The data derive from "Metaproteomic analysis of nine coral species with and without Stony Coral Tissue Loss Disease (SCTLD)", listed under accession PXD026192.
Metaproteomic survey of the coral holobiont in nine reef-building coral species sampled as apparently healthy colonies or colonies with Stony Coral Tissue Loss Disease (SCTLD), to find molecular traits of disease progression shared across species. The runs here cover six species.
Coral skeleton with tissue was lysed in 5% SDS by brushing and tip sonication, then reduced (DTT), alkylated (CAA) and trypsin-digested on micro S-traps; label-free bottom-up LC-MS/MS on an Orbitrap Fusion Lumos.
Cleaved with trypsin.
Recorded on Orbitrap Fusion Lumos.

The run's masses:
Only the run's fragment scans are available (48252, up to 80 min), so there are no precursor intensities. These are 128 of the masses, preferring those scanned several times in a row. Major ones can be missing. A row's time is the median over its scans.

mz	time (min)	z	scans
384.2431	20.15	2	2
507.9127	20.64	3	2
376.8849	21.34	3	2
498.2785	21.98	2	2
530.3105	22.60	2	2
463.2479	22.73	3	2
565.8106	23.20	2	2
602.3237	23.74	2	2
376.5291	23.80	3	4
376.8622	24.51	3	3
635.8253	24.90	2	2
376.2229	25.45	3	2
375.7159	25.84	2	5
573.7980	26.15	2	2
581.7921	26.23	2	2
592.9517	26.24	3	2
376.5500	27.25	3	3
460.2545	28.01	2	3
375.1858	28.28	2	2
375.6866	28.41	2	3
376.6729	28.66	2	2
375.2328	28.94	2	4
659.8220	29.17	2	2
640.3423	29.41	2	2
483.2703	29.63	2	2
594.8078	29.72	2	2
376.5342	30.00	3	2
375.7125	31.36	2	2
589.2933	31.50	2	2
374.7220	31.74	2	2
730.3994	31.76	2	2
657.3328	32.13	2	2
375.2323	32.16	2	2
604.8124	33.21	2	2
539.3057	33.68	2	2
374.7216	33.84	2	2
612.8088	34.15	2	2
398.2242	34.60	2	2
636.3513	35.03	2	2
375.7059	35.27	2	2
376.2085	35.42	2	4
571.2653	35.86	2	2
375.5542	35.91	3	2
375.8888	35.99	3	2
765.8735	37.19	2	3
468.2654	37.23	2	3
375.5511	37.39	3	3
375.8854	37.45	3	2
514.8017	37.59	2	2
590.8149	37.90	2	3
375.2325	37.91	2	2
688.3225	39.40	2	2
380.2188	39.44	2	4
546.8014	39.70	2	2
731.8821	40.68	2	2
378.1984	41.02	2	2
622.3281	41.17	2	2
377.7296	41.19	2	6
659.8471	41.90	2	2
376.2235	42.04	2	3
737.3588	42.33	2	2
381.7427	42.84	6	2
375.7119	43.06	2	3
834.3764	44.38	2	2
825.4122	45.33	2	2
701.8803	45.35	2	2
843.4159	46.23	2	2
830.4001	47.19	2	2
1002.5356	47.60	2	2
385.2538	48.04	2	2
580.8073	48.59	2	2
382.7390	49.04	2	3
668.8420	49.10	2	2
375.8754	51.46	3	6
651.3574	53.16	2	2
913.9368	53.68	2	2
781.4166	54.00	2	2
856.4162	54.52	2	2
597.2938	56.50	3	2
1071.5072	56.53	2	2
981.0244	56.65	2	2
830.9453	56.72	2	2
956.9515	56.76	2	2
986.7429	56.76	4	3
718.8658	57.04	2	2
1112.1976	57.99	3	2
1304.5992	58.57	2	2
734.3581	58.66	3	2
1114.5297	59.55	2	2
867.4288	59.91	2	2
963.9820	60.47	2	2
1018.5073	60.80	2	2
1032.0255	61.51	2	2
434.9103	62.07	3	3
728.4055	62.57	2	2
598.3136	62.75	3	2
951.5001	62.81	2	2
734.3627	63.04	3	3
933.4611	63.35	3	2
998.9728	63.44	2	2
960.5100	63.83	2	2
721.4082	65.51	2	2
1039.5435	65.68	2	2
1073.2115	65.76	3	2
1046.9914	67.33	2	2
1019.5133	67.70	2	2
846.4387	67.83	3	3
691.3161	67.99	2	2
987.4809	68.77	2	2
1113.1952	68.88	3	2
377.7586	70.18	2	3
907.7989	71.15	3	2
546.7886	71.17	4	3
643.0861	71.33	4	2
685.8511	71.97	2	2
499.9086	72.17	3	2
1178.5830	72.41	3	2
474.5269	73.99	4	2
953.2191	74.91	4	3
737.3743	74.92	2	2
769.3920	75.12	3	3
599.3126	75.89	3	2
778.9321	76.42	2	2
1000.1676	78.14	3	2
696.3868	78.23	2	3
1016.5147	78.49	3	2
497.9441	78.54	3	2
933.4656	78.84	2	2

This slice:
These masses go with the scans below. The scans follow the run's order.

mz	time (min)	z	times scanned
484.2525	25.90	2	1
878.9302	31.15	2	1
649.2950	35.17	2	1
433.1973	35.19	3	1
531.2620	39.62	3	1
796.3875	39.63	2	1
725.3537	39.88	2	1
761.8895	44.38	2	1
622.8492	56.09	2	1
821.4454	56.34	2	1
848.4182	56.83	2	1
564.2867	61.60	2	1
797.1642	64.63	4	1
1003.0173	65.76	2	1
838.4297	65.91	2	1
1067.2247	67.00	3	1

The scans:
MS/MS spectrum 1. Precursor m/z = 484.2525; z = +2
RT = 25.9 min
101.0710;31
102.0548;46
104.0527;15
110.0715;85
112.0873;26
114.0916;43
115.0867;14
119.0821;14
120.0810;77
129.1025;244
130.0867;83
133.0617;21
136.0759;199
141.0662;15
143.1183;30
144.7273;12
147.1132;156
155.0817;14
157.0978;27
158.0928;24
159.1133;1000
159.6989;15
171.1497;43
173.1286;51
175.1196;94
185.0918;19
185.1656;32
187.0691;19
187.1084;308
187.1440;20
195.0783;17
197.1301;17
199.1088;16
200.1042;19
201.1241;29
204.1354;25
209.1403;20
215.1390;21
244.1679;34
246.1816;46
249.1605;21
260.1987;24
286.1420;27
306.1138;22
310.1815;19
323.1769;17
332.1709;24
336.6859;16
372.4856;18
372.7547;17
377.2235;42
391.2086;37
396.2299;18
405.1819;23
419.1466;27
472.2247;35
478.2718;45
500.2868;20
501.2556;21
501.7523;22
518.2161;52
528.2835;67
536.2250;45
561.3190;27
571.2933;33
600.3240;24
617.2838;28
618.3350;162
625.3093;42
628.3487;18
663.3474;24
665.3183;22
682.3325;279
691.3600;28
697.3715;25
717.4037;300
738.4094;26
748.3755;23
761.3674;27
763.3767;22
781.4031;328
Proposed sequence: SVVGM(ox)TMVK (prob. 0.99)
Peak identities: immonium M = 104.0527; y1-H2O = 129.1025; y1-NH3 = 130.0867; y1 = 147.1132; int(VG) = 157.0978; a2 = 159.1133; b2 = 187.1084; y2 = 246.1816; int(GM(ox)T) = 306.1138; y3 = 377.2235; y7^2 = 391.2086; int(VGM(ox)T) = 405.1819; b5-H2O = 472.2247; y4 = 478.2718; y6-CH4SO = 618.3350; y5 = 625.3093; y6 = 682.3325; y7-CH4SO = 717.4037; y7-H2O = 763.3767; y7 = 781.4031

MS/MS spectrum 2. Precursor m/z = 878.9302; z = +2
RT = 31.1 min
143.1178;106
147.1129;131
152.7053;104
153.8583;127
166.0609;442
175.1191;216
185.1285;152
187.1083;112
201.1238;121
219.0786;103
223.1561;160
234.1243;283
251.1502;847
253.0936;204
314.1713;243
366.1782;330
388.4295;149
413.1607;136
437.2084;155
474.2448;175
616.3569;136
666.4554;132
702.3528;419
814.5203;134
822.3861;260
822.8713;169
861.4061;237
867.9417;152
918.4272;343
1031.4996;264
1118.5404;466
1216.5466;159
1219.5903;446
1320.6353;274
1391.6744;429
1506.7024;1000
Proposed sequence: IHDATTSITN(deam)VENANR (prob. 0.98)
Peak identities: y1 = 175.1191; int(SI) = 201.1238; a2 = 223.1561; b2 = 251.1502; int(HD) = 253.0936; b3 = 366.1782; b4 = 437.2084; y4 = 474.2448; y6 = 702.3528; y15^2 = 822.3861; y8 = 918.4272; y9 = 1031.4996; y10 = 1118.5404; y11 = 1219.5903; y12 = 1320.6353; y13 = 1391.6744; y14 = 1506.7024

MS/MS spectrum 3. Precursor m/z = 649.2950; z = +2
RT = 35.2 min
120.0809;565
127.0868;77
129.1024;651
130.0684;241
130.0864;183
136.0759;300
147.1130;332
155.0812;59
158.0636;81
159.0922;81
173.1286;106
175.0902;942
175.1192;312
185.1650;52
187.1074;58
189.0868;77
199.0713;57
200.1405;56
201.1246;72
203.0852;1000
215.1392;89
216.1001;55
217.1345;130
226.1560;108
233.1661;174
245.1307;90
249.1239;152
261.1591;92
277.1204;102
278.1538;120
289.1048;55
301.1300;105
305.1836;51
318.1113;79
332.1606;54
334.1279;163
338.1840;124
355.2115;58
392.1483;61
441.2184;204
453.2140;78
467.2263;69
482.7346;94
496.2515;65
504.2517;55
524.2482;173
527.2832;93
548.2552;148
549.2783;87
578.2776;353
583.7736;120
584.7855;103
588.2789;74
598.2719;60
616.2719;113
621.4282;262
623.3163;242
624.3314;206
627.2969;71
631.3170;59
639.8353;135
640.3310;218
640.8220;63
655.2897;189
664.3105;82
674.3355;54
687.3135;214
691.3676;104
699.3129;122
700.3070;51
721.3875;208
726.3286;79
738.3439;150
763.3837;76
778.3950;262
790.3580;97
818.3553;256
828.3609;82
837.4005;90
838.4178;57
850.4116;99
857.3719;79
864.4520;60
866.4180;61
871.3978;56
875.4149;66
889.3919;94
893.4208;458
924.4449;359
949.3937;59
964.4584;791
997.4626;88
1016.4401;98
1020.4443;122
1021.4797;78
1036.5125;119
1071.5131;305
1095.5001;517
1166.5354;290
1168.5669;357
Proposed sequence: MAMADSLHYMK (prob. 0.99)
Peak identities: y1-H2O = 129.1024; y1-NH3 = 130.0864; immonium Y = 136.0759; y1 = 147.1130; int(SL-CO) = 173.1286; a2 = 175.0902; int(SL) = 201.1246; b2 = 203.0852; y2 = 278.1538; int(HY) = 301.1300; int(MAD) = 318.1113; b3 = 334.1279; int(SLH) = 338.1840; y3 = 441.2184; int(DSLH) = 453.2140; y8^2 = 482.7346; y9^2 = 548.2552; y4 = 578.2776; y10^2 = 583.7736; y5-NH3 = 674.3355; y5 = 691.3676; y6 = 778.3950; b8 = 857.3719; y7-H2O = 875.4149; y7 = 893.4208; y8 = 964.4584; b9 = 1020.4443; y9 = 1095.5001; y10 = 1166.5354

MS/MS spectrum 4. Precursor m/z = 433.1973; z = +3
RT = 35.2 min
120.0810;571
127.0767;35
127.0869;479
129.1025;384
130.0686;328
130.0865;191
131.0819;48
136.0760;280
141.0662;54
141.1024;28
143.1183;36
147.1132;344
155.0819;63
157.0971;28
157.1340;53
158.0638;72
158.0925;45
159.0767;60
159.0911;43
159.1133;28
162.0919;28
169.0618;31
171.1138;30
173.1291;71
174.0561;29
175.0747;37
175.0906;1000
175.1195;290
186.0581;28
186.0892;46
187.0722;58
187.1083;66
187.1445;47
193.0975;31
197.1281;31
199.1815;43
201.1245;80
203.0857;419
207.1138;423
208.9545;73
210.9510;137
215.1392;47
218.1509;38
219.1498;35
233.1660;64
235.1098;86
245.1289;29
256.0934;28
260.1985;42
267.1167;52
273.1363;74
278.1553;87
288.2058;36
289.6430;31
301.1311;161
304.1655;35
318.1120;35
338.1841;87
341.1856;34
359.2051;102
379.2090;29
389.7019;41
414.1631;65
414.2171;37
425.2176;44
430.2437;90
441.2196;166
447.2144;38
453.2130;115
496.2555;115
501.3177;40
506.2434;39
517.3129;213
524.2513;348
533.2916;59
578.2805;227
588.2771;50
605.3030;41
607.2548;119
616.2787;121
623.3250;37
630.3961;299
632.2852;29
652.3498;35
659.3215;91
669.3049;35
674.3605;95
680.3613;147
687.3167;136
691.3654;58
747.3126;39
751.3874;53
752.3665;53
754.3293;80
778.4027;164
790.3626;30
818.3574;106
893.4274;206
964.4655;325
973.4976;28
The same neutral mass as scan 3, at another charge and at about the same time. Recurring here: scan 3's y1, y2, y3, y4, y5, y6, y7 and y8.
Proposed sequence: MAMADSLHYMK (prob. 0.99)
Peak identities: y1-H2O = 129.1025; y1-NH3 = 130.0865; immonium Y = 136.0760; y1 = 147.1132; a2 = 175.0906; b2 = 203.0857; y2 = 278.1553; y4^2 = 289.6430; int(MAD) = 318.1120; int(SLH) = 338.1841; y6^2 = 389.7019; int(LHY) = 414.2171; y3 = 441.2196; y7^2 = 447.2144; int(DSLH) = 453.2130; y4 = 578.2805; y5 = 691.3654; y6 = 778.4027; y7 = 893.4274; y8 = 964.4655

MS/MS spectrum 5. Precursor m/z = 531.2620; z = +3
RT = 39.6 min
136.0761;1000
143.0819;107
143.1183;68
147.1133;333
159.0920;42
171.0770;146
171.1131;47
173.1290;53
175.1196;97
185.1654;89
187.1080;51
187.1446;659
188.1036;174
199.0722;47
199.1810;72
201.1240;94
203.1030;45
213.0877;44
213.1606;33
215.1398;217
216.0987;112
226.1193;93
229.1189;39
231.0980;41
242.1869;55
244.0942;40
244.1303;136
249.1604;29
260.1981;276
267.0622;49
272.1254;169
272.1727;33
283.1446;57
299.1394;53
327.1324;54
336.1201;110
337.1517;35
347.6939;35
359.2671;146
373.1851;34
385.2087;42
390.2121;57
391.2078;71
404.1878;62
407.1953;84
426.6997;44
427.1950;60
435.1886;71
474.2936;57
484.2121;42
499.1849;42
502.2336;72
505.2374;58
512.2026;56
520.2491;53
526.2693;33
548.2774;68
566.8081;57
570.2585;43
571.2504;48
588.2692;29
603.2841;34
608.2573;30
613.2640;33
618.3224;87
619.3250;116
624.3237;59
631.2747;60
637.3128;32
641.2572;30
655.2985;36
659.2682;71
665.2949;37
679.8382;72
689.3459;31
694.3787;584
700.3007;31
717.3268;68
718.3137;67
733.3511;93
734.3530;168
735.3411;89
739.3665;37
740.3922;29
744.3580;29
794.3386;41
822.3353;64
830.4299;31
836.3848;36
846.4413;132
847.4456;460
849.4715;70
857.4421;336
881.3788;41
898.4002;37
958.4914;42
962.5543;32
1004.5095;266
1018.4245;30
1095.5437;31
Proposed sequence: DTENKFYYGDVLK (prob. 0.99)
Peak identities: immonium Y = 136.0761; y1 = 147.1133; b2-H2O = 199.0722; y2-H2O = 242.1869; y2 = 260.1981; int(GDV) = 272.1254; int(YGD) = 336.1201; y6^2 = 347.6939; y3 = 359.2671; int(GDVL) = 385.2087; int(NKF) = 390.2121; int(YGDV) = 435.1886; y4 = 474.2936; int(YYGD) = 499.1849; y9^2 = 566.8081; b5-H2O = 570.2585; b5 = 588.2692; b10-H2O^2 = 608.2573; y11-NH3^2 = 679.8382; y6 = 694.3787; b6-H2O = 717.3268; b6-NH3 = 718.3137; b6 = 735.3411; y7 = 857.4421; b7-NH3 = 881.3788; b7 = 898.4002; y8 = 1004.5095

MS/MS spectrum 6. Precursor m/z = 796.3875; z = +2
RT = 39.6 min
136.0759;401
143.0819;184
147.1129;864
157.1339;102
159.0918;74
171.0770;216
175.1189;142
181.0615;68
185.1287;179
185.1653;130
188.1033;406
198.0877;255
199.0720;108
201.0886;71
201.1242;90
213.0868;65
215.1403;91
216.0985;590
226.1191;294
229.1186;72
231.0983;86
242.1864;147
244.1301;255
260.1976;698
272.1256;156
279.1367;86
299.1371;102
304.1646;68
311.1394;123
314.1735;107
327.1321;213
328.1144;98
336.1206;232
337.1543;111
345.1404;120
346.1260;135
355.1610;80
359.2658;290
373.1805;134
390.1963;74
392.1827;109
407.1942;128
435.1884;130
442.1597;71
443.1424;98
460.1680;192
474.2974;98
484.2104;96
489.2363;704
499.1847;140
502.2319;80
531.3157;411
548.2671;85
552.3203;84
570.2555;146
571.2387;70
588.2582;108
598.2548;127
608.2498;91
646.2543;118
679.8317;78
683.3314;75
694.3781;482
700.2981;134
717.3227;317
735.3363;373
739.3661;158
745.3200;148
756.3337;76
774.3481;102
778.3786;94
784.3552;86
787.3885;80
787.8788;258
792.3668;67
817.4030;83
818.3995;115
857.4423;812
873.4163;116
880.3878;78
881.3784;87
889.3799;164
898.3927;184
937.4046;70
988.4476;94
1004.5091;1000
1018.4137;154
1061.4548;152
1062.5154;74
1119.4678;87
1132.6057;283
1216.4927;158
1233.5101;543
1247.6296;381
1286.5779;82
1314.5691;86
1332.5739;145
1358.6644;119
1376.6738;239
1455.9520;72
Same neutral mass as scan 5, at another charge and at about the same time. Shared peaks include scan 5's b7, y1, y2, y3, y4, y6, y7 and y8.
Proposed sequence: DTENKFYYGDVLK (prob. 0.99)
Peak identities: immonium Y = 136.0759; y1 = 147.1129; b2-H2O = 199.0720; int(TE-H2O) = 213.0868; int(TE) = 231.0983; y2-H2O = 242.1864; y2 = 260.1976; int(GDV) = 272.1256; int(YY-CO) = 299.1371; int(FY) = 311.1394; int(YY) = 327.1321; b3-H2O = 328.1144; int(YGD) = 336.1206; int(TEN) = 345.1404; b3 = 346.1260; y3 = 359.2658; int(YGDV) = 435.1884; b4-H2O = 442.1597; b4-NH3 = 443.1424; b4 = 460.1680; y4 = 474.2974; int(YYGD) = 499.1847; y5 = 531.3157; b5-H2O = 570.2555; b5-NH3 = 571.2387; b5 = 588.2582; b10-H2O^2 = 608.2498; y11-NH3^2 = 679.8317; y6 = 694.3781; b6-H2O = 717.3227; b6 = 735.3363; prec-H2O^2 = 787.3885; prec-NH3^2 = 787.8788; y7 = 857.4423; b7-H2O = 880.3878; b7-NH3 = 881.3784; b7 = 898.3927; y8 = 1004.5091; b8 = 1061.4548; y9 = 1132.6057; b10-NH3 = 1216.4927; b10 = 1233.5101; b11-H2O = 1314.5691; b11 = 1332.5739; y11-NH3 = 1358.6644

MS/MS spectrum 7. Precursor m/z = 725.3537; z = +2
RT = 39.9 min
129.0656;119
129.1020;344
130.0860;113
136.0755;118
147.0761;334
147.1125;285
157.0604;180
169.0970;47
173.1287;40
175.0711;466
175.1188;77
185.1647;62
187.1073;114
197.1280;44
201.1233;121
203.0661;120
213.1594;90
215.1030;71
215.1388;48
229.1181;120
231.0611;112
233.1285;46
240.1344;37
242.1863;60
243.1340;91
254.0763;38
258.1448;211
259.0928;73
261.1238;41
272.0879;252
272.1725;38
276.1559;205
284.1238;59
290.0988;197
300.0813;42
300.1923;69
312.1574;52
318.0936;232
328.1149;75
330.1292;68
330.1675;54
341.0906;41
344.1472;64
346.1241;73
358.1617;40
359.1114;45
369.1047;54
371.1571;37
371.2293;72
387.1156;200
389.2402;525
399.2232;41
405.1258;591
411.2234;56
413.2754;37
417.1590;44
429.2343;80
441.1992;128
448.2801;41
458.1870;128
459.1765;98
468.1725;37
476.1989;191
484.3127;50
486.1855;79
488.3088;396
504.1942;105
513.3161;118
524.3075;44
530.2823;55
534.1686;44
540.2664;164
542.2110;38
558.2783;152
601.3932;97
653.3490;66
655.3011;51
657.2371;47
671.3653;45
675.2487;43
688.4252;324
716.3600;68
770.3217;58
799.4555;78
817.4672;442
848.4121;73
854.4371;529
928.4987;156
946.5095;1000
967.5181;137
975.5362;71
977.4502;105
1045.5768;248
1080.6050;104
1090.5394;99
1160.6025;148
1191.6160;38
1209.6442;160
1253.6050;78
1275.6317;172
Proposed sequence: unknown

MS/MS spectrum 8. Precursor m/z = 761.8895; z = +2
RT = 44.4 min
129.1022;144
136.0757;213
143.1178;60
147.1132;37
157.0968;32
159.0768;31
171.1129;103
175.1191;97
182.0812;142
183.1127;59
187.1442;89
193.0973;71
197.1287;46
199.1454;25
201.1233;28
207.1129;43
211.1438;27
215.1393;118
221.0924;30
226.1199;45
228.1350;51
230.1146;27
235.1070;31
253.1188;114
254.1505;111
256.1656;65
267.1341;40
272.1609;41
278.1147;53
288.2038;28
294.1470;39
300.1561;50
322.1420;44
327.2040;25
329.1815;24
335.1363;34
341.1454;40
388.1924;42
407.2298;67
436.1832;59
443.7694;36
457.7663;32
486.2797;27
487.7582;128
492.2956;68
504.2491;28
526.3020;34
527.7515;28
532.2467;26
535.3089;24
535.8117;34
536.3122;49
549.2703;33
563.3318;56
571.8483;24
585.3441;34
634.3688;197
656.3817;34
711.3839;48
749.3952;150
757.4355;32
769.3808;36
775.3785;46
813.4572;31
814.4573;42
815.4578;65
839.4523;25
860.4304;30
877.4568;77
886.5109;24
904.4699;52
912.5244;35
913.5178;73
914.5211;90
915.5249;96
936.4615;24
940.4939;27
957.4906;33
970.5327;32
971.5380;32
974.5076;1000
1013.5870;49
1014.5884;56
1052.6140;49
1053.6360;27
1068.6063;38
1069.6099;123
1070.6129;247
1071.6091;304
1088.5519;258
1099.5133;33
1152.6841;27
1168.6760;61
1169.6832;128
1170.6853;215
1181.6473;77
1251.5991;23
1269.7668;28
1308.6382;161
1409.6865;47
Proposed sequence: ITGYNPQDAAGFIR (prob. 0.99)
Peak identities: immonium Y = 136.0757; int(TG) = 159.0768; y1 = 175.1191; a2 = 187.1442; int(GY-CO) = 193.0973; b2-H2O = 197.1287; b2 = 215.1393; int(GY) = 221.0924; int(PQ) = 226.1199; b3-H2O = 254.1505; b3 = 272.1609; int(YN) = 278.1147; y2 = 288.2038; int(TGY) = 322.1420; int(GYN) = 335.1363; int(PQD) = 341.1454; int(TGYN) = 436.1832; y9^2 = 487.7582; y4 = 492.2956; b5-NH3 = 532.2467; b5 = 549.2703; y5 = 563.3318; y6 = 634.3688; y7 = 749.3952; y8-NH3 = 860.4304; y8 = 877.4568; y9-NH3 = 957.4906; y9 = 974.5076; y10 = 1088.5519; y12 = 1308.6382; y13 = 1409.6865

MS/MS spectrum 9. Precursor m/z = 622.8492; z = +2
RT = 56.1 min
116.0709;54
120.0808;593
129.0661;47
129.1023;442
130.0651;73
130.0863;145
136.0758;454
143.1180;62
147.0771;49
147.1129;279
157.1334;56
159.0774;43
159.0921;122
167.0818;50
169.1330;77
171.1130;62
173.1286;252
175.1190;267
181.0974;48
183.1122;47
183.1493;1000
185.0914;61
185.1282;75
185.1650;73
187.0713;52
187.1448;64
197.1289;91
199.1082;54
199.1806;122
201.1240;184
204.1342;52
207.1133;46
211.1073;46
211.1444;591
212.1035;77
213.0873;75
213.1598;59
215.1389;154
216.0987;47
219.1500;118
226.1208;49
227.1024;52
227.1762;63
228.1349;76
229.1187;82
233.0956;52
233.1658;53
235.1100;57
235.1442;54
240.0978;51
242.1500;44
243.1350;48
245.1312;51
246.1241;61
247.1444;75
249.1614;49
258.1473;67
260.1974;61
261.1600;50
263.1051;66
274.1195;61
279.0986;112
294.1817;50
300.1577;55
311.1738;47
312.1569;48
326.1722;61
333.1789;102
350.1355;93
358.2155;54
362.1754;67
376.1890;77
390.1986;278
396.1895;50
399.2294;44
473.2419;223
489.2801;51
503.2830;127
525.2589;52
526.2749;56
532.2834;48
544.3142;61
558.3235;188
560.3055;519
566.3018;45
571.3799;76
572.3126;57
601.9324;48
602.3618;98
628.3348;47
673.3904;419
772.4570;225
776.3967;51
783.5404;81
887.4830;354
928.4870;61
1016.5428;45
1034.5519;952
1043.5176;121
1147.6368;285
Proposed sequence: PLFDVIGLGGEK (prob. 0.99)
Peak identities: immonium F = 120.0808; y1-H2O = 129.1023; y1-NH3 = 130.0863; int(IG-CO) = 143.1180; y1 = 147.1129; int(GE-CO) = 159.0774; int(IG) = 171.1130; a2 = 183.1493; int(VI-CO) = 185.1650; int(GE) = 187.0713; b2 = 211.1444; int(VI) = 213.1598; int(GLG) = 228.1349; int(LF-CO) = 233.1658; int(FD-CO) = 235.1100; y2-H2O = 258.1473; int(LF) = 261.1600; int(FD) = 263.1051; y3 = 333.1789; b3 = 358.2155; int(LFD) = 376.1890; y4 = 390.1986; b4 = 473.2419; y5 = 503.2830; a5 = 544.3142; y6 = 560.3055; b5 = 572.3126; y7 = 673.3904; y8 = 772.4570; y9 = 887.4830; y10-H2O = 1016.5428; y10 = 1034.5519; y11 = 1147.6368

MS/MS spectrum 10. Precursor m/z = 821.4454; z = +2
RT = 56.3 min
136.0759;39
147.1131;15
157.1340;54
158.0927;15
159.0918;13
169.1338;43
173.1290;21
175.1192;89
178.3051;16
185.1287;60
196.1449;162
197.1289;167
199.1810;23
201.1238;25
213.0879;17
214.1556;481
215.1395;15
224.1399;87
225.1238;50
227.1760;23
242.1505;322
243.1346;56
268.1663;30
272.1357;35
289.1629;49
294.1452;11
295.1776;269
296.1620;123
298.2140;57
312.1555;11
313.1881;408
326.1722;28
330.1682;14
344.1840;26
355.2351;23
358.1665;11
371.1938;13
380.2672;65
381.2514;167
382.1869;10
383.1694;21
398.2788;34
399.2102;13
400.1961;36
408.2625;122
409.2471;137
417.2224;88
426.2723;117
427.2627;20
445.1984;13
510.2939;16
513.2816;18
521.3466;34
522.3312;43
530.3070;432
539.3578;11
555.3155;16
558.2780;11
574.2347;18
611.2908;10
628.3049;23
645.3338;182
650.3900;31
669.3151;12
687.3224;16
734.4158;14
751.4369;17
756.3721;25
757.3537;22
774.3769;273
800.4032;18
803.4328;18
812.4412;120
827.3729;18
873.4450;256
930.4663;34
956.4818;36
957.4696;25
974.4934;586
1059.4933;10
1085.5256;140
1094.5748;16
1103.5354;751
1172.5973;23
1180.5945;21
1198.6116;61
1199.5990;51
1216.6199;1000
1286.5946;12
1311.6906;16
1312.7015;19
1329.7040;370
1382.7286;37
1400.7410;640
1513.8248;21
Proposed sequence: none found

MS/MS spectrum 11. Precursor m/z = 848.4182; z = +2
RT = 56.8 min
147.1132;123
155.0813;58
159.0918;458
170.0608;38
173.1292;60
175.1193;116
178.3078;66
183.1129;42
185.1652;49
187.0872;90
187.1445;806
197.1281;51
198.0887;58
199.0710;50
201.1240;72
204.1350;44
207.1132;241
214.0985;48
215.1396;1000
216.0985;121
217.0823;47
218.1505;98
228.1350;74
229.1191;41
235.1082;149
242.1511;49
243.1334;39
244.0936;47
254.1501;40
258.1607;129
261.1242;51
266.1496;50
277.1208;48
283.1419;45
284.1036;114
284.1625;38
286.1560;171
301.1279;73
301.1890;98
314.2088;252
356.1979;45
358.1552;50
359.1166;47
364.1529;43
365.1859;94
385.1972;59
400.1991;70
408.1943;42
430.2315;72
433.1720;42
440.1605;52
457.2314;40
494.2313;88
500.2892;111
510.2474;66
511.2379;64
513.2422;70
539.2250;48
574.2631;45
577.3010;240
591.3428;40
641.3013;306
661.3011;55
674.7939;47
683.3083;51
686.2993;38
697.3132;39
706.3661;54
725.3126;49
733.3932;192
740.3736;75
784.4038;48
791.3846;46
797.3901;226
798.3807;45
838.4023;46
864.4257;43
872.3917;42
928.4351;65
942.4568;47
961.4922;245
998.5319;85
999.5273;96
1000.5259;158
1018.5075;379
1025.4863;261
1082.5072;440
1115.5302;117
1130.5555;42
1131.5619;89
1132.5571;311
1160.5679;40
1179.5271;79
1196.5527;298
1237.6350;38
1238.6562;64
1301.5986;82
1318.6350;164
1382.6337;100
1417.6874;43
Proposed sequence: TIVWNGPMGVFEMSK (prob. 0.99)
Peak identities: y1 = 147.1132; int(GP) = 155.0813; immonium W = 159.0918; a2 = 187.1445; b2-H2O = 197.1281; b2 = 215.1396; int(VW-CO) = 258.1607; int(FE) = 277.1208; int(VW) = 286.1560; b3 = 314.2088; int(WNG) = 358.1552; y3 = 365.1859; int(VWN) = 400.1991; y4 = 494.2313; b4 = 500.2892; y9^2 = 513.2422; y5 = 641.3013; int(PMGVFE) = 661.3011; y12-NH3^2 = 683.3083; y6 = 740.3736; y7 = 797.3901; y8 = 928.4351; y9 = 1025.4863; y10 = 1082.5072; y11-NH3 = 1179.5271; y11 = 1196.5527; y12 = 1382.6337

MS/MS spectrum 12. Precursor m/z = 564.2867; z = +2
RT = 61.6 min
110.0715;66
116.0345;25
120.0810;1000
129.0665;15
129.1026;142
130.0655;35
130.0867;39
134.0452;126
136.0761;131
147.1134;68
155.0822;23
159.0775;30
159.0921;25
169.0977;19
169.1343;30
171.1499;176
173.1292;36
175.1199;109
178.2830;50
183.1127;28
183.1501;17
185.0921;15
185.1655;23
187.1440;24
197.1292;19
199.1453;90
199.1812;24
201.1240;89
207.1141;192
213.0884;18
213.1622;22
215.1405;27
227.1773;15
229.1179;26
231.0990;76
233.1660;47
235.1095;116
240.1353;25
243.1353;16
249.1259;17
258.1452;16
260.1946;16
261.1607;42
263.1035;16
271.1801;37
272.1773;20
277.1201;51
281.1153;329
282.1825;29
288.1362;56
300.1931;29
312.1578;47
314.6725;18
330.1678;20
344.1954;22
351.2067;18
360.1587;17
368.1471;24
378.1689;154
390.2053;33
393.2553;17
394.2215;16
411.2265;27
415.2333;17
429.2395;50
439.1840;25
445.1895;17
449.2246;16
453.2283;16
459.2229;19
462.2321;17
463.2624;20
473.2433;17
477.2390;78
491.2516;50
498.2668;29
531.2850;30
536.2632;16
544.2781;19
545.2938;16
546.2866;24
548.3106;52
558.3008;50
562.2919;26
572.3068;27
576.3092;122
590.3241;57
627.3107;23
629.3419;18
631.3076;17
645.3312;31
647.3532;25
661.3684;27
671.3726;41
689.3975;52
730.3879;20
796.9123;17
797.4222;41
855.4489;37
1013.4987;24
Proposed sequence: VVTEFIASFD (prob. 0.99)
Peak identities: y1-H2O = 116.0345; immonium F = 120.0810; y1 = 134.0452; int(AS) = 159.0775; a2 = 171.1499; int(VT-CO) = 173.1292; int(VT-H2O) = 183.1127; b2 = 199.1453; int(VT) = 201.1240; int(SF-CO) = 207.1141; int(TE-H2O) = 213.0884; int(TE) = 231.0990; int(FI-CO) = 233.1660; int(SF) = 235.1095; int(EF-CO) = 249.1259; int(FI) = 261.1607; y2-H2O = 263.1035; int(EF) = 277.1201; y2 = 281.1153; b3-H2O = 282.1825; b3 = 300.1931; int(VTE-H2O) = 312.1578; int(VTE) = 330.1678; int(TEF-H2O) = 360.1587; y3 = 368.1471; int(TEF) = 378.1689; int(EFI) = 390.2053; b4-H2O = 411.2265; b4 = 429.2395; y4 = 439.1840; int(VTEF) = 477.2390; int(TEFI) = 491.2516; a5 = 548.3106; b5-H2O = 558.3008; b5 = 576.3092; b6-H2O = 671.3726; b6 = 689.3975

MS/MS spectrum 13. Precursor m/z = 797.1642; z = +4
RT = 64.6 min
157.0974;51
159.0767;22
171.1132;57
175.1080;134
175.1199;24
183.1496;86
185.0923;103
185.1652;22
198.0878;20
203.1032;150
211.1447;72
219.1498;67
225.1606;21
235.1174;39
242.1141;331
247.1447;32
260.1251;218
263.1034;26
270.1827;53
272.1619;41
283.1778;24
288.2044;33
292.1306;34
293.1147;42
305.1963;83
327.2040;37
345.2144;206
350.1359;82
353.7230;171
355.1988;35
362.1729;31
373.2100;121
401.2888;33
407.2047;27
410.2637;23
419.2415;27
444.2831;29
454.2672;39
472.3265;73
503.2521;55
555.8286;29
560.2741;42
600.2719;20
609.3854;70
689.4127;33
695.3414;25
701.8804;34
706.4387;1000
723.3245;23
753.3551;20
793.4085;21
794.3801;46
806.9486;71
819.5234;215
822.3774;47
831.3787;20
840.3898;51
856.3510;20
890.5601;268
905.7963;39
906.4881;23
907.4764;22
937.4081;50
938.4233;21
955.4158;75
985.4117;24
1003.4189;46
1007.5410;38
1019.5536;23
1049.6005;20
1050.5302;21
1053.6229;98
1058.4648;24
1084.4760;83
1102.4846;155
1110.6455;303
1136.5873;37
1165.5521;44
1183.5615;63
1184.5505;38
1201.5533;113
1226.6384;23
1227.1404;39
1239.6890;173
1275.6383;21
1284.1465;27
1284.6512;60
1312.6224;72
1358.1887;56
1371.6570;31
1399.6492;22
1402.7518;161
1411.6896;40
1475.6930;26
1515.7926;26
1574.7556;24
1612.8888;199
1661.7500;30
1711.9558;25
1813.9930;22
Proposed sequence: TTGIVFDSGDGVSHTVPIYEGYALPHAILR (prob. 0.99)
Peak identities: int(GV) = 157.0974; int(TG) = 159.0767; int(GI) = 171.1132; a2 = 175.1080; y1 = 175.1199; int(PI-CO) = 183.1496; b2-H2O = 185.0923; b2 = 203.1032; int(PI) = 211.1447; int(VF-CO) = 219.1498; b3-H2O = 242.1141; int(VF) = 247.1447; b3 = 260.1251; int(FD) = 263.1034; int(GIV) = 270.1827; int(TGI) = 272.1619; y2 = 288.2044; int(GYA) = 292.1306; int(YE) = 293.1147; y5^2 = 305.1963; a4 = 345.2144; int(FDS) = 350.1359; y6^2 = 353.7230; b4-H2O = 355.1988; int(VFD) = 362.1729; b4 = 373.2100; y3 = 401.2888; y7^2 = 410.2637; int(ALPH) = 419.2415; b5-H2O = 454.2672; y4 = 472.3265; int(PIYE) = 503.2521; y10^2 = 555.8286; int(PIYEG) = 560.2741; y5 = 609.3854; y6-NH3 = 689.4127; y12^2 = 701.8804; y6 = 706.4387; y14^2 = 806.9486; y7 = 819.5234; y8 = 890.5601; y9 = 1053.6229; y10 = 1110.6455; y23^2 = 1226.6384; y23^2 13C = 1227.1404; y11 = 1239.6890; y24-NH3^2 = 1275.6383; y24^2 = 1284.1465; y24^2 13C = 1284.6512; y12 = 1402.7518; y14 = 1612.8888; y15 = 1711.9558

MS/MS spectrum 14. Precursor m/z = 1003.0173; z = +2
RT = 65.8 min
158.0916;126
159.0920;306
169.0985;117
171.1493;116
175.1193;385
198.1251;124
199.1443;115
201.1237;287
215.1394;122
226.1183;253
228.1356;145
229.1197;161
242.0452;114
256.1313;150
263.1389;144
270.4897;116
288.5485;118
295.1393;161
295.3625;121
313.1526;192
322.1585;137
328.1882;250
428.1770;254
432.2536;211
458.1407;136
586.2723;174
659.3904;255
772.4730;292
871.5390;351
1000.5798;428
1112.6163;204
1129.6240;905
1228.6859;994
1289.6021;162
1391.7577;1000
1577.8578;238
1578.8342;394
Proposed sequence: GPASDWYVEEVILNSAVR (prob. 0.90)
Peak identities: y1-NH3 = 158.0916; immonium W = 159.0920; int(PA) = 169.0985; y1 = 175.1193; a3 = 198.1251; int(VE-CO) = 201.1237; b3 = 226.1183; int(LN) = 228.1356; int(VE) = 229.1197; int(PAS) = 256.1313; int(YV) = 263.1389; b4-H2O = 295.1393; b4 = 313.1526; b5 = 428.1770; y4 = 432.2536; y6 = 659.3904; y7 = 772.4730; y8 = 871.5390; y9 = 1000.5798; y10-NH3 = 1112.6163; y10 = 1129.6240; y11 = 1228.6859; y12 = 1391.7577; y13 = 1577.8578

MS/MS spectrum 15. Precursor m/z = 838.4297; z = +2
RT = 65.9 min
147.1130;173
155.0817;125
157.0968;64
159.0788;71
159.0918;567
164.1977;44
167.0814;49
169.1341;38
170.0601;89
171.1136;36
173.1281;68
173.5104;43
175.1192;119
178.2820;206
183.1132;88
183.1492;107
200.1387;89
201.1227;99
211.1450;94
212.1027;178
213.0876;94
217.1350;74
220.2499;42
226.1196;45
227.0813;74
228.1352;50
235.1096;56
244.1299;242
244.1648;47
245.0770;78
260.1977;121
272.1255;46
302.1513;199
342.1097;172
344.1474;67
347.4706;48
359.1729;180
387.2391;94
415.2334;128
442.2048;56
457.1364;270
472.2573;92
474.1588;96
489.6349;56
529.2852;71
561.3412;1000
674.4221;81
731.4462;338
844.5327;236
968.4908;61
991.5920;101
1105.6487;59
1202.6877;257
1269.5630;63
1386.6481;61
Proposed sequence: WGDDPNFLGLPGFIK (prob. 0.99)
Peak identities: y1 = 147.1130; int(PG) = 155.0817; immonium W = 159.0918; int(LG) = 171.1136; int(LP-CO) = 183.1492; int(LP) = 211.1450; int(PN) = 212.1027; int(DP) = 213.0876; y2 = 260.1977; int(PGF) = 302.1513; int(PNF) = 359.1729; int(LPGF) = 415.2334; int(PNFL) = 472.2573; b4 = 474.1588; y5 = 561.3412; y6 = 674.4221; y7 = 731.4462; y8 = 844.5327; y9 = 991.5920; y10 = 1105.6487; y11 = 1202.6877

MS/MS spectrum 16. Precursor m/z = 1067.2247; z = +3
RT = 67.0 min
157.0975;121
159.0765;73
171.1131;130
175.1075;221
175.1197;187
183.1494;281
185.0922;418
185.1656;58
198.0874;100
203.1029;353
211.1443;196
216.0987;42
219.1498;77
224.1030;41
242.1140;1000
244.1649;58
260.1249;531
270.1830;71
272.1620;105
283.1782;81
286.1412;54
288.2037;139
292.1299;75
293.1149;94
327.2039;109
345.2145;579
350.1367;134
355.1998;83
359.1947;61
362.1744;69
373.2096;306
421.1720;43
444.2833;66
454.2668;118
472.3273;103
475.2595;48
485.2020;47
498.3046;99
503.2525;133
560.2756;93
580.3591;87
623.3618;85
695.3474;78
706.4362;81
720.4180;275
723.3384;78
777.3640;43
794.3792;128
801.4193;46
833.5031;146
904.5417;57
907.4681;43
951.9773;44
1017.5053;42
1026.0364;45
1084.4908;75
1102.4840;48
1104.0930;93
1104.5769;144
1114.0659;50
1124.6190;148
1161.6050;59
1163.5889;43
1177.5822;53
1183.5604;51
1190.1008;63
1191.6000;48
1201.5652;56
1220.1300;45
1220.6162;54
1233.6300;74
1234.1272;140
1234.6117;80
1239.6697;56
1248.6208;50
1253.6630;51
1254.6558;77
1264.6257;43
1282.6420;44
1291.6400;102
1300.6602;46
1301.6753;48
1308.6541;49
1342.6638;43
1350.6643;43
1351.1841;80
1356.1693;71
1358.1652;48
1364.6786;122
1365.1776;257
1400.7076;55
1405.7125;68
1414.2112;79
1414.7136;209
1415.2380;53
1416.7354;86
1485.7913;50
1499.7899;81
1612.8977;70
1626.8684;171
Proposed sequence: no reliable match

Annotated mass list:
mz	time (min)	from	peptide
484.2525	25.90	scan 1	SVVGM(ox)TMVK
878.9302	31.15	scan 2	IHDATTSITN(deam)VENANR
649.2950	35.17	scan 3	MAMADSLHYMK
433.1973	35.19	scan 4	MAMADSLHYMK
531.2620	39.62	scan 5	DTENKFYYGDVLK
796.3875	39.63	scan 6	DTENKFYYGDVLK
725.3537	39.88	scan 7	unknown
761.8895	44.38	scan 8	ITGYNPQDAAGFIR
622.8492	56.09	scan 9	PLFDVIGLGGEK
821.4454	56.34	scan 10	unknown
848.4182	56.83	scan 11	TIVWNGPMGVFEMSK
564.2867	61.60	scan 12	VVTEFIASFD
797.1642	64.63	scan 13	TTGIVFDSGDGVSHTVPIYEGYALPHAILR
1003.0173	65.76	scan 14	GPASDWYVEEVILNSAVR
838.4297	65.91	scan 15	WGDDPNFLGLPGFIK
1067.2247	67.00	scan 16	unknown